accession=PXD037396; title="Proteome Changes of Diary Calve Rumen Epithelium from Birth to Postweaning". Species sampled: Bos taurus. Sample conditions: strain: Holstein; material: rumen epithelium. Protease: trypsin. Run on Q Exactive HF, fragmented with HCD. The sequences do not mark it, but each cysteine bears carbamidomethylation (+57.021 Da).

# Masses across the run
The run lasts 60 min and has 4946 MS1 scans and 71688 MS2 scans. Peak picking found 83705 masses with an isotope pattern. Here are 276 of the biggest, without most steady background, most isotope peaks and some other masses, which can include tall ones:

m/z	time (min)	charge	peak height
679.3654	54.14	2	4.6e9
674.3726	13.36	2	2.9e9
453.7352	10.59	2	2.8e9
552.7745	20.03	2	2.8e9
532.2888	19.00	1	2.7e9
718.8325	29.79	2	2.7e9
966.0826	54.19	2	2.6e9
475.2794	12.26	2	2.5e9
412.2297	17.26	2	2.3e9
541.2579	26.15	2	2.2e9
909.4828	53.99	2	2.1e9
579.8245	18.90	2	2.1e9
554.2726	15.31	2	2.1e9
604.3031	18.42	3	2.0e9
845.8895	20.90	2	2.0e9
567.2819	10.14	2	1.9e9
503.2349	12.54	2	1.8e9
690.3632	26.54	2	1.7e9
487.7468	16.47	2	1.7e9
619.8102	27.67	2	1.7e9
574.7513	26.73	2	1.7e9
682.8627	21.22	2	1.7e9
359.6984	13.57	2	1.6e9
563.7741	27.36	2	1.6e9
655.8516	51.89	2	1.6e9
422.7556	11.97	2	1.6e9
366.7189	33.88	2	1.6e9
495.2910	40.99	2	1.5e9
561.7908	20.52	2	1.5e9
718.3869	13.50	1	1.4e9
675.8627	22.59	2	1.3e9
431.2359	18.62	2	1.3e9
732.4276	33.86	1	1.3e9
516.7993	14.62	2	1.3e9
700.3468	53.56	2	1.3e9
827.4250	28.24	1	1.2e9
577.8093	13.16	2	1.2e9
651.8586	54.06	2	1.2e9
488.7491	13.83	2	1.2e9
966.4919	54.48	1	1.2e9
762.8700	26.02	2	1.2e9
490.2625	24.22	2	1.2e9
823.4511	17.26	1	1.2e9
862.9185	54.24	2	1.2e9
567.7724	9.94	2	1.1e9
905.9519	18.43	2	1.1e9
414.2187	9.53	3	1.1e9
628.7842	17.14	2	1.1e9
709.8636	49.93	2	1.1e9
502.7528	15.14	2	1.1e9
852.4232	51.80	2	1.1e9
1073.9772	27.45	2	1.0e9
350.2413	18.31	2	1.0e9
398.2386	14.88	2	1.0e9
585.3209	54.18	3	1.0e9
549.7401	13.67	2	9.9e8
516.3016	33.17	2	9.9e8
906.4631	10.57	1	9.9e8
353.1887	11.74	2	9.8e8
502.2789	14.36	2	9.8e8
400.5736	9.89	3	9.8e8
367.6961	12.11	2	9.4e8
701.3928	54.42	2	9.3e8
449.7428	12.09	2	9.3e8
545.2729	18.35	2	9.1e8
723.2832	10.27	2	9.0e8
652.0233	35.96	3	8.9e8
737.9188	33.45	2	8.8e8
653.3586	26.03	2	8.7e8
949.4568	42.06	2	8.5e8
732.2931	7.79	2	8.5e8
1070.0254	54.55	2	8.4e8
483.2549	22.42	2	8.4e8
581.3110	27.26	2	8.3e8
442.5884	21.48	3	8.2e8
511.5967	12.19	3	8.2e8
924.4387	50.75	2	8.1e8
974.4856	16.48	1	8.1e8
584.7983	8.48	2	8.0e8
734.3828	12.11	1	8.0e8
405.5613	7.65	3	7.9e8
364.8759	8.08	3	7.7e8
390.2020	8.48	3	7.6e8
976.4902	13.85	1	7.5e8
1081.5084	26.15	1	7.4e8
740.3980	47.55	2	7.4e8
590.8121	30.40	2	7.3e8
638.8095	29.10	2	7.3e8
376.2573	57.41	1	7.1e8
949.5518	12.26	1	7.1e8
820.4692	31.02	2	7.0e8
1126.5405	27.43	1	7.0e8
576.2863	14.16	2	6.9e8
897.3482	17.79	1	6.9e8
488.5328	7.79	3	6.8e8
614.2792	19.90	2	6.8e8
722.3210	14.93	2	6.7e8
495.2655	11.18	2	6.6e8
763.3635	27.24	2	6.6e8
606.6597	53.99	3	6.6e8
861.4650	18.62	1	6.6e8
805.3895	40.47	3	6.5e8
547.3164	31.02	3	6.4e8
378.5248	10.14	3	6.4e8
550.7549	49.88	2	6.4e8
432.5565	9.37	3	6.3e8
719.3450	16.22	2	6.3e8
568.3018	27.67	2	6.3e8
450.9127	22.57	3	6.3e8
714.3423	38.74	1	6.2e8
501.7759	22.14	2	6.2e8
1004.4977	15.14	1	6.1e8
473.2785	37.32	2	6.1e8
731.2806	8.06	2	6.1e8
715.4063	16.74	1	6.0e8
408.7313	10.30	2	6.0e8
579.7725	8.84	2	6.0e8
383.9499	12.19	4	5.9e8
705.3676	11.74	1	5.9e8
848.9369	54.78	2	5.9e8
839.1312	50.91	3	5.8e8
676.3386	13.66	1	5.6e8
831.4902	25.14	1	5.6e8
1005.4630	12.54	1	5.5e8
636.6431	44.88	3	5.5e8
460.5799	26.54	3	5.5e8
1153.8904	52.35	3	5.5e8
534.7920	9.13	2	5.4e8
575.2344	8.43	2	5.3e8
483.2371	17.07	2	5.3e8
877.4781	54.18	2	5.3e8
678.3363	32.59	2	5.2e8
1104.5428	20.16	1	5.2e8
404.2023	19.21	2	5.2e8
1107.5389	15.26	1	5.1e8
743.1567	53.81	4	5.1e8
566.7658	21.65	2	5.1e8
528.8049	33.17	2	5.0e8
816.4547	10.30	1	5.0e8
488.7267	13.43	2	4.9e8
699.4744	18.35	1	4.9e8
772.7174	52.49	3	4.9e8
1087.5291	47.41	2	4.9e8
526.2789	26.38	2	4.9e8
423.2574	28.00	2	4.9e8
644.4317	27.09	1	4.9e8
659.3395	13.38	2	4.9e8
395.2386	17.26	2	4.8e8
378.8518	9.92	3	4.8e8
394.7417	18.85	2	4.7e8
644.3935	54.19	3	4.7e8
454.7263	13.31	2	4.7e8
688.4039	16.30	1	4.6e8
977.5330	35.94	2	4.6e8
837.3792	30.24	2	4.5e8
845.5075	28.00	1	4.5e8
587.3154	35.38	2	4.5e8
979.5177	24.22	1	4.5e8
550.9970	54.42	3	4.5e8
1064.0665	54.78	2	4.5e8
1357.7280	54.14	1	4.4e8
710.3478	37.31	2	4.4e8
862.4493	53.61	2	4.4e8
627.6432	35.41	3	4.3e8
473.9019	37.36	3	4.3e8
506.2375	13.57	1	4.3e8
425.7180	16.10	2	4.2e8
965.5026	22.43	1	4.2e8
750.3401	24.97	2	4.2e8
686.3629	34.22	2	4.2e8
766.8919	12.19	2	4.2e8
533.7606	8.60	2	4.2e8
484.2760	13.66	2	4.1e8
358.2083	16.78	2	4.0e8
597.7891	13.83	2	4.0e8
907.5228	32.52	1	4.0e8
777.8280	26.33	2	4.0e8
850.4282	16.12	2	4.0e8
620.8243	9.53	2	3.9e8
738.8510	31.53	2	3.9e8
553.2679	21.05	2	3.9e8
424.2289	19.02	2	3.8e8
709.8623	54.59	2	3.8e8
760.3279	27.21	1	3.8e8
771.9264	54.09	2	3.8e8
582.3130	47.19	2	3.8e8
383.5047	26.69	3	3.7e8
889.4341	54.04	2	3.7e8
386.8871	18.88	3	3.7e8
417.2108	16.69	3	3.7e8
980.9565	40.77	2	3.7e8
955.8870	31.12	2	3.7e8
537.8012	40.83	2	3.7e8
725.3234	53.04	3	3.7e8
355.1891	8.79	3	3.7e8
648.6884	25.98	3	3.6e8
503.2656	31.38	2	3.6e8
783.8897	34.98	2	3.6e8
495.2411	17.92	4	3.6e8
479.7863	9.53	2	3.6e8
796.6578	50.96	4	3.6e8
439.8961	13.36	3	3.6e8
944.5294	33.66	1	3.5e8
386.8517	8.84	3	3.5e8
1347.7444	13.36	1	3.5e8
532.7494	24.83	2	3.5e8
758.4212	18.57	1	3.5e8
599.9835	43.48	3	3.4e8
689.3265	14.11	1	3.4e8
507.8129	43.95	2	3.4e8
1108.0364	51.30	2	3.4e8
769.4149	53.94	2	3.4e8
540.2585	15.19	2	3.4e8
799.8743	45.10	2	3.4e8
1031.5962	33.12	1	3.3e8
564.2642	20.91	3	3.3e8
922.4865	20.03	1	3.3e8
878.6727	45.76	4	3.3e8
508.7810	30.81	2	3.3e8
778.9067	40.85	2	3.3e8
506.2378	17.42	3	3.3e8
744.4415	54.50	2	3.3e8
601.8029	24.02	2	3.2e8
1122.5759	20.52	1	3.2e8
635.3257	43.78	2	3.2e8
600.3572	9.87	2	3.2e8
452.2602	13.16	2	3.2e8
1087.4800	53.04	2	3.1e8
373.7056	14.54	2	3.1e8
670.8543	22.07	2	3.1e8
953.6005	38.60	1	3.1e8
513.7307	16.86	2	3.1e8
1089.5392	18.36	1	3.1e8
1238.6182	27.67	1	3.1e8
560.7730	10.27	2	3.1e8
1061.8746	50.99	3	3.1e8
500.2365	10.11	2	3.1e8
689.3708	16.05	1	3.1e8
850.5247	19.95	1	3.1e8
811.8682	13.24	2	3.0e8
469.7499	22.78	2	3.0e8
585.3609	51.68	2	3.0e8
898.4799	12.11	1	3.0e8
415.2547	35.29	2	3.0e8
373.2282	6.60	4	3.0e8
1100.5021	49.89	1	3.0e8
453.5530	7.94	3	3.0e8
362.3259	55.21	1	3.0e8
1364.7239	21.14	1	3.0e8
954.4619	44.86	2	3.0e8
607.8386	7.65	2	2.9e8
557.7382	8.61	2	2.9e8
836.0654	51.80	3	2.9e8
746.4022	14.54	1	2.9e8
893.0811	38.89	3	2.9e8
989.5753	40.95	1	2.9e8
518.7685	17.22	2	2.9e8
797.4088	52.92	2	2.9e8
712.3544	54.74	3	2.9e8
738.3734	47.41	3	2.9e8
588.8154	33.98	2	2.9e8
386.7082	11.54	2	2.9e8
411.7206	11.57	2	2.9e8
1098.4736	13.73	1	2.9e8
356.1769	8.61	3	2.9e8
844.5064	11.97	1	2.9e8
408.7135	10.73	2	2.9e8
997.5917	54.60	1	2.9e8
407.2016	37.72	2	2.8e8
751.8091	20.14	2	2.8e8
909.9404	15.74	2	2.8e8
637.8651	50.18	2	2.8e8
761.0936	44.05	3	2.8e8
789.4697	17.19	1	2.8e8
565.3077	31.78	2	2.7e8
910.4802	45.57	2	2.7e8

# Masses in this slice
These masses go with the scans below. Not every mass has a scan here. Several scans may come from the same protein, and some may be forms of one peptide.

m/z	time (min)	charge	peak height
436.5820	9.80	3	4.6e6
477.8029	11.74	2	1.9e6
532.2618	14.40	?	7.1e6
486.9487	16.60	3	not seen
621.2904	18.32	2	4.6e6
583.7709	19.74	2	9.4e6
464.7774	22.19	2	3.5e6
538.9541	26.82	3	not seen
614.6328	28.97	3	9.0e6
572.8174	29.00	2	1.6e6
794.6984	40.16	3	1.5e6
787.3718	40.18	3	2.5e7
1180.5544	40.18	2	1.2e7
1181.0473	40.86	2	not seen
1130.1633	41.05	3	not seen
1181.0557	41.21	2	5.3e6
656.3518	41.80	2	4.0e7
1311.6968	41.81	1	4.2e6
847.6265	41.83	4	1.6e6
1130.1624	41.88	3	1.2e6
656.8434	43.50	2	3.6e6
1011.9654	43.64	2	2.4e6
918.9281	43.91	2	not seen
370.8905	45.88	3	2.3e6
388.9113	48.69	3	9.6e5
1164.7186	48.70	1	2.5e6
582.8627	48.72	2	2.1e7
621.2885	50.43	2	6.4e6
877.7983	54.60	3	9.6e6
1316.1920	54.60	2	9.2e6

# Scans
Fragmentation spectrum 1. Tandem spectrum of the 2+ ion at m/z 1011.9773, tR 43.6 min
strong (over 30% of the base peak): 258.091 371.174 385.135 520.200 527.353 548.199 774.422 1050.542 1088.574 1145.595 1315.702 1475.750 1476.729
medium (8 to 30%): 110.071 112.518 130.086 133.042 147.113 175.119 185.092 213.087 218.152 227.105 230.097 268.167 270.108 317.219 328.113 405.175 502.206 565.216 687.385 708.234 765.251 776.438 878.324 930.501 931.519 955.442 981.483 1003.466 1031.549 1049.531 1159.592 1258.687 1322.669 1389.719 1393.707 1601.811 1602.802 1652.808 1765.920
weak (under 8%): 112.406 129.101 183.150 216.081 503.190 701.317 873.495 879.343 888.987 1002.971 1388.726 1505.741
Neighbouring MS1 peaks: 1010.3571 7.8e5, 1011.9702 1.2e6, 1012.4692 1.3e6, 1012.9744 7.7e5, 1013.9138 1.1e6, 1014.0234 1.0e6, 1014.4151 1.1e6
Putative peptide: DPDGYCGLGGTGVSCPLGIK
Assignment confidence: highly likely
Other possibilities: nothing close
Identified fragments: y1-H2O = 129.101, y1-NH3 = 130.086, immonium C(cam) = 133.042, y1 = 147.113, a2 = 185.092, b2 = 213.087, int CP-CO = 230.097, int CP = 258.091, int PLG = 268.167, int PDG = 270.108, y3 = 317.219, b3 = 328.113, int CPL = 371.174, b4 = 385.135, a5 = 520.200, y5 = 527.353, b5 = 548.199, y6 = 687.385, b6 = 708.234, b7 = 765.251, y7 = 774.422, y8 = 873.495, b8 = 878.324, y9 = 930.501, parent-H2O++ = 1002.971, parent-NH3++ = 1003.466, y10 = 1031.549, y11 = 1088.574, y12 = 1145.595, y13 = 1258.687, y14 = 1315.702, y15 = 1475.750

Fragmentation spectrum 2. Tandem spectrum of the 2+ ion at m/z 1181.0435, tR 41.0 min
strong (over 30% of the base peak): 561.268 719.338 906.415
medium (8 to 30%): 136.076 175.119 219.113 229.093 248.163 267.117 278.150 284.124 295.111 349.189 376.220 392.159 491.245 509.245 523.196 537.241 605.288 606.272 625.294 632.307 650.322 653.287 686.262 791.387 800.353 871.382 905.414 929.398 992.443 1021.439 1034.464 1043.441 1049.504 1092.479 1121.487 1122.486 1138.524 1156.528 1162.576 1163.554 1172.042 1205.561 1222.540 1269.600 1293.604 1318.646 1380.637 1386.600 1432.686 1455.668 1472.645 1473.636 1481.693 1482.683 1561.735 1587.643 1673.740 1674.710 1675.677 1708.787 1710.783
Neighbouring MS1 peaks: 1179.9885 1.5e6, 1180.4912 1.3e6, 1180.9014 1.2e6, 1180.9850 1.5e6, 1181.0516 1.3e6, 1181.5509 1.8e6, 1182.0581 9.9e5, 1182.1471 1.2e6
Putative peptide: ELTDGHFENILADN(deam)SVNDQTK
Assignment confidence: highly likely
Other possibilities: ELTDGHFENILADNSVN(deam)DQTK, less likely
Same sequence; the site is what is uncertain.
Identified fragments, assuming the first: y2 = 248.163, y3 = 376.220, y4 = 491.245, y5 = 605.288, a6 = 625.294, b6 = 653.287, b13-H2O++ = 719.338, y7 = 791.387, b7 = 800.353, y8 = 906.415, b8 = 929.398, y9 = 1021.439, b9 = 1043.441, y10 = 1092.479, b10-H2O = 1138.524, b10 = 1156.528, parent-H2O++ = 1172.042, y11 = 1205.561, b11 = 1269.600, y12 = 1318.646, y13 = 1432.686, b13 = 1455.668, y14 = 1561.735, y15 = 1708.787

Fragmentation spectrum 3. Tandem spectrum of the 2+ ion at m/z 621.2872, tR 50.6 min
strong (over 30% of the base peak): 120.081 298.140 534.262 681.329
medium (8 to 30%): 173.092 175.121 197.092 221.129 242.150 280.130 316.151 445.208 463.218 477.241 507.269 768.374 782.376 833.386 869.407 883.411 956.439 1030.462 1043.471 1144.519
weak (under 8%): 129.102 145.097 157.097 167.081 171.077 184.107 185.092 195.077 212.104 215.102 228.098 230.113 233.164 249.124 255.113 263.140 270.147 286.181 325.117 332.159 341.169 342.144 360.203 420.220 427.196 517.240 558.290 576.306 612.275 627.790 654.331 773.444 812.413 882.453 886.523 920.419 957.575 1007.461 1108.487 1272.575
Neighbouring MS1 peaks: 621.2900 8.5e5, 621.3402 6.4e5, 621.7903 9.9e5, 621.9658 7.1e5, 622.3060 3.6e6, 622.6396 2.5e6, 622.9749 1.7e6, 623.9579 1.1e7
Putative peptide: NPFDNFFGQR
Assignment confidence: almost certain
Other possibilities: nothing close
Identified fragments: immonium F = 120.081, y1 = 175.121, a2 = 184.107, b2-NH3 = 195.077, b2 = 212.104, b3-NH3 = 342.144, y3 = 360.203, y4 = 507.269, parent-H2O++ = 612.275, y5 = 654.331, y6 = 768.374, y7 = 883.411, y8 = 1030.462

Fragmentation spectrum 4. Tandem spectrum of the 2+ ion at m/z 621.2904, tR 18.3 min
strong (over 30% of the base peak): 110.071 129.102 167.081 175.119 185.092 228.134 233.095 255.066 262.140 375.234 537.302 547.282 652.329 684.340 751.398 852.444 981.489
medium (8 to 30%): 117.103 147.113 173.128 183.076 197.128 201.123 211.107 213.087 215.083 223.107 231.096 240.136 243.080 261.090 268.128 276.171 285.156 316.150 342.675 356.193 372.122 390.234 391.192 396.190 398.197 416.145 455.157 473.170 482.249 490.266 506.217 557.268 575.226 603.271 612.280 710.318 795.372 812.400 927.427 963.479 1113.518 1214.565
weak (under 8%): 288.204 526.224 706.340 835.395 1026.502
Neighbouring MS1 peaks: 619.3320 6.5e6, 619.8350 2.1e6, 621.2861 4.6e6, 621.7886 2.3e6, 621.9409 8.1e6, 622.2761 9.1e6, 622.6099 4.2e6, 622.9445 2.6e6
Putative peptide: EMETVDFKDK
Assignment confidence: almost certain
Other possibilities: nothing close
Identified fragments: y1-H2O = 129.102, y1 = 147.113, a2 = 233.095, b2-H2O = 243.080, b2 = 261.090, y2 = 262.140, int TVD = 316.150, b3-H2O = 372.122, y3 = 390.234, b4-H2O = 473.170, int VDFK = 490.266, y4 = 537.302, parent-H2O++ = 612.280, y5 = 652.329, y6 = 751.398, y7 = 852.444, y8-H2O = 963.479, y8 = 981.489

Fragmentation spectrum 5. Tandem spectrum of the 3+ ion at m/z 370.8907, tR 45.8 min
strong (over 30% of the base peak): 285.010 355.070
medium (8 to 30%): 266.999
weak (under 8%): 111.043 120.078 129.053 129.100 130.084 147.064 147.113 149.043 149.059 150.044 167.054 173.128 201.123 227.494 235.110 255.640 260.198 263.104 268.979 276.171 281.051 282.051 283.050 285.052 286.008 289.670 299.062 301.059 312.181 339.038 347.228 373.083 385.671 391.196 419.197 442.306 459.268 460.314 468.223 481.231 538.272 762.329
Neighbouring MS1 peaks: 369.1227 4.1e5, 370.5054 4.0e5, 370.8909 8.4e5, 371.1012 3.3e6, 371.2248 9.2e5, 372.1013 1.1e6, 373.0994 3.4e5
Putative peptide: FKDFLLSLK
Assignment confidence: highly likely
Other possibilities: nothing close
Identified fragments: immonium F = 120.078, y1-NH3 = 130.084, y1 = 147.113, y2 = 260.198, b2 = 276.171, y3 = 347.228, b3 = 391.196, y4-H2O = 442.306, y4 = 460.314, b4 = 538.272

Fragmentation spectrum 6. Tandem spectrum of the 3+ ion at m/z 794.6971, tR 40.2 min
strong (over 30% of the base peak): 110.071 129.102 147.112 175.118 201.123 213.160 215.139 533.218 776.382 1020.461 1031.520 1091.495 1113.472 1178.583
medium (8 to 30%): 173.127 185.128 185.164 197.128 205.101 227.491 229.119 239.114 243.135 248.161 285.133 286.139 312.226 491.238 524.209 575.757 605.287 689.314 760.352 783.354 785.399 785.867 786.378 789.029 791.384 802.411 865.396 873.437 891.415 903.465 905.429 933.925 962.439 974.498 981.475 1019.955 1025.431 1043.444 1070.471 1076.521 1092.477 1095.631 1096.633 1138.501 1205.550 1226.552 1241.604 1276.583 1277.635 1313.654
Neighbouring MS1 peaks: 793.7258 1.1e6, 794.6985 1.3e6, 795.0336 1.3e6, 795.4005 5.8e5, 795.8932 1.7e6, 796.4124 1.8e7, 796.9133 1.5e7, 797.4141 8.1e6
Against scan 2, the neutral mass is about 21.00 Da heavier. The peaks in common include that scan's b9, y2, y4, y5 and y7. Shifted by that mass: that scan's y10 to 1113.472, y11 to 1226.552.
Putative peptide: ELTDGHFENILADNSVNDQTK and a sodium ion in place of a proton (+21.982 Da), position not fixed by the fragments
Assignment confidence: highly likely
Other possibilities: nothing close
Identified fragments: immonium H = 110.071, y1-H2O = 129.102, y1 = 147.112, a2 = 215.139, b2 = 243.135, y2 = 248.161, y4 = 491.238, y5 = 605.287, y14-NH3++ = 783.354, parent-NH3+++ = 789.029, y7 = 791.384, y15++ = 865.396, y8 = 905.429, y16++ = 933.925, y17++ = 962.439, y18++ = 1019.955, b9-H2O = 1025.431, b9 = 1043.444, y19++ = 1070.471, y10 = 1113.472, b10-H2O = 1138.501, y11 = 1226.552

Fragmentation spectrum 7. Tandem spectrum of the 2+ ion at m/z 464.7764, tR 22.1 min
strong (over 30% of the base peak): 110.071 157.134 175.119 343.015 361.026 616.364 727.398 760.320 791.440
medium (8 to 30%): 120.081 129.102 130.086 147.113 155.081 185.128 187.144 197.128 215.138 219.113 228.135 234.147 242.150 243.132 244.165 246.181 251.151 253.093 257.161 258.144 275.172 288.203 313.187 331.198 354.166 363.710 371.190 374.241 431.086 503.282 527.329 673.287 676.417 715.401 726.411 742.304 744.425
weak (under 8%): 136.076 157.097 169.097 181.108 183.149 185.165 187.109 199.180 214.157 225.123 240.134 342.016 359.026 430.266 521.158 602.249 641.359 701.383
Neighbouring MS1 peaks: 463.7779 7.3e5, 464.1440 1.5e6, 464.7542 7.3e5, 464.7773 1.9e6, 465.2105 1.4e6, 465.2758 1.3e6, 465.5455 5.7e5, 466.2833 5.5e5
Putative peptide: ALQLEVQK
Assignment confidence: almost certain
Other possibilities: nothing close
Identified fragments: y1-H2O = 129.102, y1-NH3 = 130.086, y1 = 147.113, a2 = 157.134, b2 = 185.128, y2-H2O = 257.161, y2-NH3 = 258.144, y2 = 275.172, b3 = 313.187, y6-H2O++ = 363.710, int QLE = 371.190, y3 = 374.241, y4 = 503.282, y5 = 616.364, y6-H2O = 726.411, y6-NH3 = 727.398, y6 = 744.425

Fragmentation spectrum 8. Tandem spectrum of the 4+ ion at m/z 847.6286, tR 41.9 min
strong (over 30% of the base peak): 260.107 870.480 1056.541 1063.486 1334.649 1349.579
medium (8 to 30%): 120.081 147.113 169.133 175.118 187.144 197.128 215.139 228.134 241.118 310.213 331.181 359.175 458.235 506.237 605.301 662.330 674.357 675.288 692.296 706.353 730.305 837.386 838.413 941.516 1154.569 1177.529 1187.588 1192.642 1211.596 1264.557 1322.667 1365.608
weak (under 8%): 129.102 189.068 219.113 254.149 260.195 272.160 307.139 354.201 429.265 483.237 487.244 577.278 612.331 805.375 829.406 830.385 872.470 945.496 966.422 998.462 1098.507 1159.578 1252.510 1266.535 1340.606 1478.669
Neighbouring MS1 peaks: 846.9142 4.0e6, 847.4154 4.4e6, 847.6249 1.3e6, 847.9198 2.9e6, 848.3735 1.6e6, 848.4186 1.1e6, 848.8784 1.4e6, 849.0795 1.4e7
Putative peptide: INQTDTKPVQMMNMEATFCM(ox)GHIDGVNCK at M+1
Assignment confidence: less likely
Other possibilities: INQTDTKPVQM(ox)MNMEATFCMGHIDGVNCK at M+1, less likely; INQTDTKPVQMM(ox)NMEATFCMGHIDGVNCK at M+1, less likely; INQTDTKPVQMMNM(ox)EATFCMGHIDGVNCK at M+1, less likely
Same sequence; the site is what is uncertain.
Identified fragments, assuming the first: immonium F = 120.081, y1-H2O = 129.102, y1 = 147.113, b2 = 228.134, y2 = 307.139, y5 = 577.278, y6-NH3 = 675.288, y6 = 692.296, y7 = 805.375

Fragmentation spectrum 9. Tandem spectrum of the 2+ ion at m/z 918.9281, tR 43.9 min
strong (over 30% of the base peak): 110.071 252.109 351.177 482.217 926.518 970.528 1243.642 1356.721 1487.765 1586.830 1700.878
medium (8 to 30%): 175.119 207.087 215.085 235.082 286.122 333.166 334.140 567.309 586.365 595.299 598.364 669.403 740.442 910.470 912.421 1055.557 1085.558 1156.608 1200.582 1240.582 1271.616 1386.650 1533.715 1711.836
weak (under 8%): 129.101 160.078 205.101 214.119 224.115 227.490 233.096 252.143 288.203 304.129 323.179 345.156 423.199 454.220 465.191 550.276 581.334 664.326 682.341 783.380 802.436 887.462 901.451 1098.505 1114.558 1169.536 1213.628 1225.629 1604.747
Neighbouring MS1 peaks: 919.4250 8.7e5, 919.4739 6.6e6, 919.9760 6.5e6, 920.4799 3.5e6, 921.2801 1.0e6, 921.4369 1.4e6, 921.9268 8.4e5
Putative peptide: MTAFDADDPATDNALLR
Assignment confidence: almost certain
Other possibilities: nothing close
Identified fragments: y1 = 175.119, a2 = 205.101, b2-H2O = 215.085, b2 = 233.096, b3-H2O = 286.122, y2 = 288.203, b3 = 304.129, int AFD = 334.140, y5 = 586.365, y7 = 802.436, y9 = 970.528, y10 = 1085.558, y11 = 1200.582, y12 = 1271.616, y13 = 1386.650, y14 = 1533.715, y15 = 1604.747
Likely co-fragmented peptide: HNVMISTEWAAPNVLR (2+), giving b2 = 252.109, b3 = 351.177, b4 = 482.217, b5 = 595.299, y5 = 598.364, y6 = 669.403, y7 = 740.442, b7 = 783.380, b8 = 912.421, y8 = 926.518, y9 = 1055.557, b9 = 1098.505, y10 = 1156.608, b10 = 1169.536, b11 = 1240.582, y11 = 1243.642, y12 = 1356.721, y13 = 1487.765, y14 = 1586.830, y15 = 1700.878

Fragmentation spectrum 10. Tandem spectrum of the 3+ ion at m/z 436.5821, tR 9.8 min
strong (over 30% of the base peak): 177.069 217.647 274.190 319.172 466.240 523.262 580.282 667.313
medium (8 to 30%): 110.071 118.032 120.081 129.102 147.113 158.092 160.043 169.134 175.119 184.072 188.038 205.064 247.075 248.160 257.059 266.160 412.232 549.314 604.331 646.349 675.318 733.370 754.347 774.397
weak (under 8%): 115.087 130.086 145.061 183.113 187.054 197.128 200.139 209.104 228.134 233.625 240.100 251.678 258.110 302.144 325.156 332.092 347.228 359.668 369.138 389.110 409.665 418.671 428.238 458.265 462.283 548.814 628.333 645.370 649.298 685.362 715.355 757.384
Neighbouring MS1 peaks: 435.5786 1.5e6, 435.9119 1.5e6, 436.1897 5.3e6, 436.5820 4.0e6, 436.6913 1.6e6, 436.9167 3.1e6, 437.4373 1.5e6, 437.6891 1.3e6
Putative peptide: HKPVLEEQVTK
Assignment confidence: highly likely
Other possibilities: nothing close
Identified fragments: immonium H = 110.071, y1-H2O = 129.102, y1-NH3 = 130.086, y1 = 147.113, y2 = 248.160, b2 = 266.160, y3 = 347.228, y4-NH3 = 458.265, b4 = 462.283, y5 = 604.331, y6-H2O = 715.355, y6 = 733.370

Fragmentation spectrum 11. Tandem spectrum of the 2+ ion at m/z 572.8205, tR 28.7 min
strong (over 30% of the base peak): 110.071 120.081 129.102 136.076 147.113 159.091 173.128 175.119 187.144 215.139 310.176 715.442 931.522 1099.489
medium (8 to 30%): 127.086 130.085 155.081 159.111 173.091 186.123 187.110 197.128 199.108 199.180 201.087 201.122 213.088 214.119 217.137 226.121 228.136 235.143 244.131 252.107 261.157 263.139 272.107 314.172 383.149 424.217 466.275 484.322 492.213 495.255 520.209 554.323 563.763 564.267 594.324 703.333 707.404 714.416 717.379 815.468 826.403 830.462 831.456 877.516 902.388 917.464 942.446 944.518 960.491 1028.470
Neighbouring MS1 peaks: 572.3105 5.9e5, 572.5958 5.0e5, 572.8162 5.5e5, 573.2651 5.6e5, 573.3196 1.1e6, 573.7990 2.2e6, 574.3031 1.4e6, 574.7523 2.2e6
Putative peptide: VNTDGSLVALR
Assignment confidence: highly likely
Other possibilities: nothing close
Identified fragments: y1 = 175.119, a2 = 186.123, b2 = 214.119, y7 = 715.442, y8 = 830.462, y9 = 931.522

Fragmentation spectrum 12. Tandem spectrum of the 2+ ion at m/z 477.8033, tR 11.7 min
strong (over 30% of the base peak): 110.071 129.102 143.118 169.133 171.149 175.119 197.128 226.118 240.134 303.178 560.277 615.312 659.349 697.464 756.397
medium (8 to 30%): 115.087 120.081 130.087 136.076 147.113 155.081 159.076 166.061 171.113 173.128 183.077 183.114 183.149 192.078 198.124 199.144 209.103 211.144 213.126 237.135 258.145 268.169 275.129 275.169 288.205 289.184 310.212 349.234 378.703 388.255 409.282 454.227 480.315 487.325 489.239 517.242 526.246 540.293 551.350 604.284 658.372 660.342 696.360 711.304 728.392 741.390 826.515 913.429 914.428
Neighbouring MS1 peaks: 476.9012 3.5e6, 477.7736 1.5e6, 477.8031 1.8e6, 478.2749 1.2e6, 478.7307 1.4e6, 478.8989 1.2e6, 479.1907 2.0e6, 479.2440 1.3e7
Putative peptide: KEPLVVAAK
Assignment confidence: almost certain
Other possibilities: nothing close
Identified fragments: y1-H2O = 129.102, y1-NH3 = 130.087, y1 = 147.113, b2-H2O = 240.134, b2 = 258.145, b5-H2O++ = 275.169, y3 = 289.184, y7++ = 349.234, y4 = 388.255, y5 = 487.325, y7 = 697.464, y8 = 826.515

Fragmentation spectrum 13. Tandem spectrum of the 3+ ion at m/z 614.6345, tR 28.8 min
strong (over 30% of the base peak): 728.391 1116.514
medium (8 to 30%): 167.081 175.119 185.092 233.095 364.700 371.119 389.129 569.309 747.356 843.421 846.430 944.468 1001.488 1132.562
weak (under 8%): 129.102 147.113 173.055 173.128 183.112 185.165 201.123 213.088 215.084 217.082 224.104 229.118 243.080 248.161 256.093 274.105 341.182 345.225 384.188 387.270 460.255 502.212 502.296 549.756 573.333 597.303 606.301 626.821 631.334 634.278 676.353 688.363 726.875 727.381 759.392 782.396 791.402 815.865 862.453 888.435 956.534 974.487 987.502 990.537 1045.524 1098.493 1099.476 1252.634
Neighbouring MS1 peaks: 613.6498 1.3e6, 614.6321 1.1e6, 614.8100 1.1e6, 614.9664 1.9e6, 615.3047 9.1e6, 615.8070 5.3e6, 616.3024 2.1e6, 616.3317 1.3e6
Relative to scan 4, the neutral mass is about 600.32 Da heavier. Recurring here: that scan's y1. Shifted by that mass: scan 4's y2 to 862.453 (y7 here), y3 to 990.537 (y8 here), y5 to 1252.634 (y10 here).
Putative peptide: EMETVDFKDKLEETK
Assignment confidence: highly likely
Other possibilities: nothing close
Identified fragments: y1-H2O = 129.102, y1 = 147.113, a2 = 233.095, b2-H2O = 243.080, y2 = 248.161, y9++ = 569.309, y10++ = 626.821, y11++ = 676.353, y12++ = 726.875, y12++ isotope = 727.381, y13-H2O++ = 782.396, y13++ = 791.402, y7 = 862.453, y8 = 990.537, y10 = 1252.634

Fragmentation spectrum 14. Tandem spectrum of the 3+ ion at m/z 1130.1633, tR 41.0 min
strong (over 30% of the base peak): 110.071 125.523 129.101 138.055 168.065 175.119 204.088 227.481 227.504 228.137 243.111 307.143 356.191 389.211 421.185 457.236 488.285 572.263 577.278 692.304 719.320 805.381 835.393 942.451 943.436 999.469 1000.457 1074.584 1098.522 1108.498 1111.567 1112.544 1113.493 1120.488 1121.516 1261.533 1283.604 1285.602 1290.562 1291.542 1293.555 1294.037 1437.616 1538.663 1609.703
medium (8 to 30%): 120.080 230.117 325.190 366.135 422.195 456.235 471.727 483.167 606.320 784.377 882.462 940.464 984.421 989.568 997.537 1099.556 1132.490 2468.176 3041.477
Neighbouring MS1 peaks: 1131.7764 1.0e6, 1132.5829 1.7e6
Putative peptide: INQTDTKPVQM(ox)MNMEATFCMGHIDGVNCK at M+2
Assignment confidence: about even
Other possibilities: INQTDTKPVQMM(ox)NMEATFCMGHIDGVNCK at M+2, less likely; INQTDTKPVQM(ox)MN(deam)MEATFCMGHIDGVNCK at M+1, less likely; INQTDTKPVQMMNM(ox)EATFCMGHIDGVNCK at M+2, less likely
Identified fragments, assuming the first: immonium H = 110.071, immonium F = 120.080, y1-H2O = 129.101, b2 = 228.137, int NQ = 243.111, y2 = 307.143, int PVQ = 325.190, b3 = 356.191, y3 = 421.185, b4 = 457.236, y8++ = 471.727, b5 = 572.263, y5 = 577.278, y6 = 692.304, y12++ = 719.320, b7-NH3 = 784.377, y7 = 805.381, y8 = 942.451, b9 = 997.537, y9 = 999.469, y10-NH3 = 1113.493, b19-NH3++ = 1120.488, y11 = 1290.562, b22++ = 1291.542, y22++ = 1293.555, y12 = 1437.616, y13 = 1538.663, y14 = 1609.703

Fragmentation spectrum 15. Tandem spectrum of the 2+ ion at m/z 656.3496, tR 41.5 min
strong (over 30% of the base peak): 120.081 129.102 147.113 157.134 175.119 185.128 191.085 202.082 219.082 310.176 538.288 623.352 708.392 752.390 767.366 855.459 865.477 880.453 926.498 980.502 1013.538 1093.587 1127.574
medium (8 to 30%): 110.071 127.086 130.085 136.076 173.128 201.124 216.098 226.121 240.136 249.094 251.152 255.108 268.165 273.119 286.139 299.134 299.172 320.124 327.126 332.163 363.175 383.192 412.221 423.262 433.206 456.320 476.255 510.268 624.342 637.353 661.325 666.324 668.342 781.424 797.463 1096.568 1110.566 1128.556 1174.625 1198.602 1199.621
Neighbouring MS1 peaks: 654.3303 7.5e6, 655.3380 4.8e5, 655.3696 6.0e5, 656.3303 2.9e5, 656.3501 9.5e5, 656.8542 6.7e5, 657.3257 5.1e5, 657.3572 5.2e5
Putative peptide: LANSAFAVDLYK
Assignment confidence: almost certain
Other possibilities: nothing close
Identified fragments: immonium F = 120.081, y1-H2O = 129.102, y1-NH3 = 130.085, immonium Y = 136.076, y1 = 147.113, a2 = 157.134, b2 = 185.128, int ANS-H2O = 255.108, int ANS = 273.119, int AVD = 286.139, b3 = 299.172, y2 = 310.176, y3 = 423.262, int FAVD = 433.206, y4 = 538.288, y5 = 637.353, y6 = 708.392, y7 = 855.459, y8 = 926.498, y9 = 1013.538, y10 = 1127.574, y11 = 1198.602

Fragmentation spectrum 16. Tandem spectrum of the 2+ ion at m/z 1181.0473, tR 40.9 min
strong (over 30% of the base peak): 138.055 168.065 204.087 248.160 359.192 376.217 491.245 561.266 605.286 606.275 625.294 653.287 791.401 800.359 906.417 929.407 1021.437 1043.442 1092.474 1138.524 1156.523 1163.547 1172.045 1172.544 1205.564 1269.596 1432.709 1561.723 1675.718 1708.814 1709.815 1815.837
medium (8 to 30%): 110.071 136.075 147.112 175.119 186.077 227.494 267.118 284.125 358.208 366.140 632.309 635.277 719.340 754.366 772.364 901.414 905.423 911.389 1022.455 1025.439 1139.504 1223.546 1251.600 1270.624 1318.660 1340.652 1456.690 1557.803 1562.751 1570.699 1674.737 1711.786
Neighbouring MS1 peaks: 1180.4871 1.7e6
Same precursor as scan 2 and at about the same time. Shared peaks include scan 2's y8, y9, y10, y11, y12, y13, y14 and y15.
Putative peptide: ELTDGHFENILADN(deam)SVNDQTK
Assignment confidence: highly likely
Other possibilities: ELTDGHFENILADNSVN(deam)DQTK, less likely
Same sequence; the site is what is uncertain.
Identified fragments, assuming the first: immonium H = 110.071, y1 = 147.112, y2 = 248.160, y3-H2O = 358.208, y3-NH3 = 359.192, y3 = 376.217, y4 = 491.245, y5 = 605.286, a6 = 625.294, b6-H2O = 635.277, b6 = 653.287, b13-H2O++ = 719.340, y14-H2O++ = 772.364, y7 = 791.401, b7 = 800.359, y8 = 906.417, b8-H2O = 911.389, b8 = 929.407, y9 = 1021.437, b9-H2O = 1025.439, b9 = 1043.442, y10 = 1092.474, b10-H2O = 1138.524, b10-NH3 = 1139.504, b10 = 1156.523, parent-H2O++ = 1172.045, parent-NH3++ = 1172.544, y11 = 1205.564, b11-H2O = 1251.600, b11 = 1269.596, y12 = 1318.660, b12 = 1340.652, y13 = 1432.709, y14 = 1561.723, b14 = 1570.699, y15 = 1708.814, y15 isotope = 1709.815

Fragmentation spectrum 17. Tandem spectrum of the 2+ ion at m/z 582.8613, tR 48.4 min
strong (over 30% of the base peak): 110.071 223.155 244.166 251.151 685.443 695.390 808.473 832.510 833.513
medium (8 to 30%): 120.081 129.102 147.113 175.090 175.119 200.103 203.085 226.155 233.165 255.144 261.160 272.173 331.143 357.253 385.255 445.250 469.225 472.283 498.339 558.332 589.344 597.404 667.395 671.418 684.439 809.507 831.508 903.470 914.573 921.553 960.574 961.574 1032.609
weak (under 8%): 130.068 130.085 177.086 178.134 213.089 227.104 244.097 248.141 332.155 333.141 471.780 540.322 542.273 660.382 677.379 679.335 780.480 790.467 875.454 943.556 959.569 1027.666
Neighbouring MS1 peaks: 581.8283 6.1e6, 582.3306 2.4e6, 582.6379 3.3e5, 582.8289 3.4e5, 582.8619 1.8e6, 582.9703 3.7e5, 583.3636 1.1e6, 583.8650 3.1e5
Putative peptide: HLSMLILLPK
Assignment confidence: almost certain
Other possibilities: nothing close
Identified fragments: immonium H = 110.071, y1-H2O = 129.102, y1-NH3 = 130.085, y1 = 147.113, a2 = 223.155, y2-H2O = 226.155, y2 = 244.166, b2 = 251.151, y3 = 357.253, int LSML = 445.250, b4 = 469.225, a6 = 667.395, b6-H2O = 677.379, b6 = 695.390, a7 = 780.480, b7-H2O = 790.467, b7 = 808.473, y8 = 914.573, b8 = 921.553, y9 = 1027.666
Likely co-fragmented peptide: MAQFSVLLPR (2+), giving y1 = 175.119, b2 = 203.085, y2 = 272.173, b3 = 331.143, y3 = 385.255, y4 = 498.339, y6 = 684.439, y7 = 831.508, y8 = 959.569

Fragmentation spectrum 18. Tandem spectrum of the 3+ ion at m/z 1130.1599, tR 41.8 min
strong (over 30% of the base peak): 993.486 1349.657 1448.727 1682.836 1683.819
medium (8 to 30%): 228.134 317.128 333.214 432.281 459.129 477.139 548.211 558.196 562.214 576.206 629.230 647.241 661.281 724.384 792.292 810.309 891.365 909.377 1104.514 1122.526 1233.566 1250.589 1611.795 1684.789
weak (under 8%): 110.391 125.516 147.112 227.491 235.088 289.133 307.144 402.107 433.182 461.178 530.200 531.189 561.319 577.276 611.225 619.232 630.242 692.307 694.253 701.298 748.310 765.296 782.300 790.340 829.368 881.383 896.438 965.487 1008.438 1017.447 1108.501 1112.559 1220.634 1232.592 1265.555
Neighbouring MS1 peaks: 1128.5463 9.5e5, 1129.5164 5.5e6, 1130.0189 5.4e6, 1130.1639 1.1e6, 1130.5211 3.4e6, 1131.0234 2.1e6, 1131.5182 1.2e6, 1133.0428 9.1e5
Putative peptide: INQTDTKPVQMMNMEATFCM(ox)GHIDGVNCK at M+2
Assignment confidence: less likely
Other possibilities: INQTDTKPVQM(ox)MN(deam)MEATFCMGHIDGVNCK at M+1, less likely; INQTDTKPVQM(ox)MNMEATFCMGHIDGVNCK at M+2, less likely; INQTDTKPVQMM(ox)NMEATFCMGHIDGVNCK at M+2, less likely
Identified fragments, assuming the first: y1 = 147.112, b2 = 228.134, y2-H2O = 289.133, y2 = 307.144, y5 = 577.276, y6 = 692.307

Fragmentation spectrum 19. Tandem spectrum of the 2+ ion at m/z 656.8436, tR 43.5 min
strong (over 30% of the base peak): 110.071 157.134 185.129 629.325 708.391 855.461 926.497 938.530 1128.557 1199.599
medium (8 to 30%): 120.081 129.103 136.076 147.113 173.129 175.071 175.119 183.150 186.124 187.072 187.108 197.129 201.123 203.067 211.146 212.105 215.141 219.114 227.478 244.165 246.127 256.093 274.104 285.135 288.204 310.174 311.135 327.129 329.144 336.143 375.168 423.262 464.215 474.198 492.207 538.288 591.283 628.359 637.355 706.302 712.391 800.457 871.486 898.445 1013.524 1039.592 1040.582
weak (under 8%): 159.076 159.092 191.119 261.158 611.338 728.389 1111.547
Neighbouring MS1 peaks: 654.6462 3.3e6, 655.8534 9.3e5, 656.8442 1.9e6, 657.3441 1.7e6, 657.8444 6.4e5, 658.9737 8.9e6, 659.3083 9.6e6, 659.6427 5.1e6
Compared with scan 15, the neutral mass is about 0.99 Da heavier. Shared peaks include scan 15's y2, y3, y4, y5, y6, y7, y8 and y9. Moved by the same mass: that scan's y10 to 1128.557, y11 to 1199.599.
Putative peptide: LAN(deam)SAFAVDLYK
Assignment confidence: almost certain
Other possibilities: nothing close
Identified fragments: immonium F = 120.081, y1-H2O = 129.103, immonium Y = 136.076, y1 = 147.113, a2 = 157.134, int SA = 159.076, int N(deam)S-CO = 175.071, b2 = 185.129, int AN(deam) = 187.072, int AF-CO = 191.119, int N(deam)S = 203.067, int AF = 219.114, int AN(deam)S-H2O = 256.093, int AN(deam)S = 274.104, y2 = 310.174, y3 = 423.262, y4 = 538.288, y5 = 637.355, y6 = 708.391, y7 = 855.461, y8 = 926.497, y9 = 1013.524, y10 = 1128.557, y11 = 1199.599

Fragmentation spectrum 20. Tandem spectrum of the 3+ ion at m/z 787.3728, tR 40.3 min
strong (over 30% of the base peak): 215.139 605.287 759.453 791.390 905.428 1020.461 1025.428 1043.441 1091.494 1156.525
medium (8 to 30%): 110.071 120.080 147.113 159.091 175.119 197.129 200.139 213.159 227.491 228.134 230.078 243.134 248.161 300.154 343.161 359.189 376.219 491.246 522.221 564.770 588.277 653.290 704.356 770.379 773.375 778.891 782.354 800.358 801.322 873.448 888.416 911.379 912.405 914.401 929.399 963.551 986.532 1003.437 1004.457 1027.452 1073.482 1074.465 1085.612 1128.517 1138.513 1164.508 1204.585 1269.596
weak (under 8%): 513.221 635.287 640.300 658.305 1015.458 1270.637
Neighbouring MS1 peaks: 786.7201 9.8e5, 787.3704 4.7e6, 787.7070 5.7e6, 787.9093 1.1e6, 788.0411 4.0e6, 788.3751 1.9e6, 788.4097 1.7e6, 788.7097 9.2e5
Compared with scan 2, this peptide measures about 0.98 Da lighter. Recurring here: scan 2's b8, b9, b10, y2, y3, y4, y5 and y7. Moved by the same mass: that scan's y8 to 905.428, y9 to 1020.461, y10 to 1091.494, y11 to 1204.585.
Putative peptide: ELTDGHFENILADNSVNDQTK
Assignment confidence: almost certain
Other possibilities: nothing close
Identified fragments: immonium H = 110.071, immonium F = 120.080, y1 = 147.113, int NI-CO = 200.139, a2 = 215.139, int NI = 228.134, int DN = 230.078, b2 = 243.134, y2 = 248.161, int LAD = 300.154, y3-NH3 = 359.189, y3 = 376.219, y4 = 491.246, b9-H2O++ = 513.221, b9++ = 522.221, y5 = 605.287, b6 = 653.290, y6 = 704.356, y7-H2O = 773.375, b7-H2O = 782.354, y7 = 791.390, b7 = 800.358, y8 = 905.428, b8 = 929.399, y9-NH3 = 1003.437, y9 = 1020.461, b9-H2O = 1025.428, b9 = 1043.441, y10-H2O = 1073.482, y10-NH3 = 1074.465, y10 = 1091.494, b10-H2O = 1138.513, b10 = 1156.525, y11 = 1204.585

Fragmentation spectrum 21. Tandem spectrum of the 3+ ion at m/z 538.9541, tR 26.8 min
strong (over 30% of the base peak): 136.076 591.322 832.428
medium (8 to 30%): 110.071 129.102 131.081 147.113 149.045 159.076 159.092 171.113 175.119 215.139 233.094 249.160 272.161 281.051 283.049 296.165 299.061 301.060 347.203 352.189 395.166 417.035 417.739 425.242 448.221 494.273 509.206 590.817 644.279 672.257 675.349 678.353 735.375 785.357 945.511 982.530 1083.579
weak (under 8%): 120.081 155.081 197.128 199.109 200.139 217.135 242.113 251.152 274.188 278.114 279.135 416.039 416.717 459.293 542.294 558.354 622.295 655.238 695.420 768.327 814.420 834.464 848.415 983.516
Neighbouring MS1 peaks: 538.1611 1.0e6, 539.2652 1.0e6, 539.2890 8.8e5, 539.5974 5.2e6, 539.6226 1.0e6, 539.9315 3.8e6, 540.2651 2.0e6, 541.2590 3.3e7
Putative peptide: SAIYPTSAEHVGAALK
Assignment confidence: almost certain
Other possibilities: nothing close
Identified fragments: immonium H = 110.071, y1-H2O = 129.102, a2 = 131.081, immonium Y = 136.076, y1 = 147.113, b2 = 159.076, b3 = 272.161, y5 = 459.293, y11++ = 542.294, y12++ = 590.817, y7 = 695.420, y10 = 982.530, y11 = 1083.579

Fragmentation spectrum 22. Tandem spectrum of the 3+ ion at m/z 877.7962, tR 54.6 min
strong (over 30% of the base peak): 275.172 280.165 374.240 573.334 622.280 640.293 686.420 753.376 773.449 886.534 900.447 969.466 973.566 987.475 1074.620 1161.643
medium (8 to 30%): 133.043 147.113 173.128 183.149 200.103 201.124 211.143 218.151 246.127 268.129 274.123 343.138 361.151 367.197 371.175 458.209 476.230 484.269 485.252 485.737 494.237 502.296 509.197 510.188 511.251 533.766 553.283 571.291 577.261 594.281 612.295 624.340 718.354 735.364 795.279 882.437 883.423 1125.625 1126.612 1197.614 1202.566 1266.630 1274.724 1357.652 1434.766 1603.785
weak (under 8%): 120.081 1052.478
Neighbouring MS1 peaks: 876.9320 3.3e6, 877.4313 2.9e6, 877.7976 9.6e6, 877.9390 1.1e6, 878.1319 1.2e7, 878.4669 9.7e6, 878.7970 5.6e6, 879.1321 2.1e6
Putative peptide: EPADNILFSPICLSTSLSLAQVGAK
Assignment confidence: almost certain
Other possibilities: nothing close
Identified fragments: immonium F = 120.081, immonium C(cam) = 133.043, y1 = 147.113, int PI-CO = 183.149, int AQ = 200.103, y2-NH3 = 201.124, int PI = 211.143, y2 = 218.151, int IC-CO = 246.127, int IC = 274.123, y3 = 275.172, int CLS = 361.151, int PIC = 371.175, y4 = 374.240, int SPIC = 458.209, y5 = 502.296, b5-H2O = 509.197, b5-NH3 = 510.188, int PADNI = 511.251, int PICLS = 571.291, y6 = 573.334, a6 = 612.295, b6-H2O = 622.280, b6 = 640.293, y7 = 686.420, b7-H2O = 735.364, b7 = 753.376, y8 = 773.449, b8-H2O = 882.437, b8-NH3 = 883.423, y9 = 886.534, b8 = 900.447, b9-H2O = 969.466, y10 = 973.566, b9 = 987.475, y11 = 1074.620, y12 = 1161.643, b11 = 1197.614, y13 = 1274.724, b12 = 1357.652, y14 = 1434.766

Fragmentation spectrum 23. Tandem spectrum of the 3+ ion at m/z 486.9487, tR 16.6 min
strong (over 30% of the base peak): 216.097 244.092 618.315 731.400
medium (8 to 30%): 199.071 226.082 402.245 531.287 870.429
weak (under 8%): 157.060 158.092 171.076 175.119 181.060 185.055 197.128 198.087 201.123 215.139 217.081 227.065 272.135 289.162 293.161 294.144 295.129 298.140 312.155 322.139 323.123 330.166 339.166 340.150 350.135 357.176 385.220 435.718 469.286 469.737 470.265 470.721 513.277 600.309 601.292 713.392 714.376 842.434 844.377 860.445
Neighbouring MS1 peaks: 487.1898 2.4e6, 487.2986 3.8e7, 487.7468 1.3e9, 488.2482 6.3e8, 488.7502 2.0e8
Putative peptide: not identified

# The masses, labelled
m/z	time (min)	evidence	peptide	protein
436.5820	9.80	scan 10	HKPVLEEQVTK	KTN1
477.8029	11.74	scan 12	KEPLVVAAK	MSRA
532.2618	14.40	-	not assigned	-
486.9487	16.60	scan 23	not assigned	-
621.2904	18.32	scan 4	EMETVDFKDK	SERPINB5
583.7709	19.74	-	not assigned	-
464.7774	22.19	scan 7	ALQLEVQK	KTN1
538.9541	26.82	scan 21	SAIYPTSAEHVGAALK	MSRA
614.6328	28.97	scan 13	EMETVDFKDKLEETK	SERPINB5
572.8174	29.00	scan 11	VNTDGSLVALR	CDH13
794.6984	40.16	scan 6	ELTDGHFENILADNSVNDQTK with a sodium ion in place of a proton (+21.982 Da) (unlocalised)	SERPINB5
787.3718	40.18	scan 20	ELTDGHFENILADNSVNDQTK	SERPINB5
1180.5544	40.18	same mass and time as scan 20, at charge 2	ELTDGHFENILADNSVNDQTK	SERPINB5
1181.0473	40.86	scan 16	ELTDGHFENILADN(deam)SVNDQTK (site uncertain)	SERPINB5
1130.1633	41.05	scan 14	INQTDTKPVQM(ox)MNMEATFCMGHIDGVNCK at M+2 (modification uncertain)	SERPINB5
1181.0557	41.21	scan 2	ELTDGHFENILADN(deam)SVNDQTK (site uncertain)	SERPINB5
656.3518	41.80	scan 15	LANSAFAVDLYK	SERPINB5
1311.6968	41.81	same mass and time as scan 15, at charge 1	LANSAFAVDLYK	SERPINB5
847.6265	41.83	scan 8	INQTDTKPVQMMNMEATFCM(ox)GHIDGVNCK at M+1 (only a guess)	SERPINB5, if the peptide is right
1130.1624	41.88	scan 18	INQTDTKPVQMMNMEATFCM(ox)GHIDGVNCK at M+2 (only a guess)	SERPINB5, if the peptide is right
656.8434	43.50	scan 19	LAN(deam)SAFAVDLYK	SERPINB5
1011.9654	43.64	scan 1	DPDGYCGLGGTGVSCPLGIK	MSRA
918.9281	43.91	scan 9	MTAFDADDPATDNALLR	CDH13
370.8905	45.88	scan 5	FKDFLLSLK	KTN1
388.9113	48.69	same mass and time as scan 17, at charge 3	HLSMLILLPK	SERPINB5
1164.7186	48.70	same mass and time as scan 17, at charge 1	HLSMLILLPK	SERPINB5
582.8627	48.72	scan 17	HLSMLILLPK	SERPINB5
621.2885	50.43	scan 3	NPFDNFFGQR	DNAJB1
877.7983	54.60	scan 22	EPADNILFSPICLSTSLSLAQVGAK	SERPINB5
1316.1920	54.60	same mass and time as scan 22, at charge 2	EPADNILFSPICLSTSLSLAQVGAK	SERPINB5

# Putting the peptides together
- Scans 1, 12 and 21: 3 peptides of Mitochondrial peptide methionine sulfoxide reductase (MSRA, P54149). These scans cover residues 39-47, 157-172 and 213-232 of its 233 residues.
- Scans 2, 4, 6, 13, 14, 15, 16, 17, 19, 20 and 22: 7 peptides of Serpin B5 (SERPINB5, A0A3Q1NF64). These scans cover residues 50-61, 67-91, 159-173, 182-202, 231-259 and 269-278 of its 419 residues. Scans 8 and 18 may belong here too.
- Scans 5, 7 and 10: 3 peptides of Kinectin 1 (KTN1, A0AAA9SFW6). These scans cover residues 121-131, 284-292 and 709-716 of its 1357 residues.
- Scans 9 and 11: 2 peptides of Cadherin-13 (CDH13, Q3B7N0). These scans cover residues 75-85 and 267-283 of its 713 residues.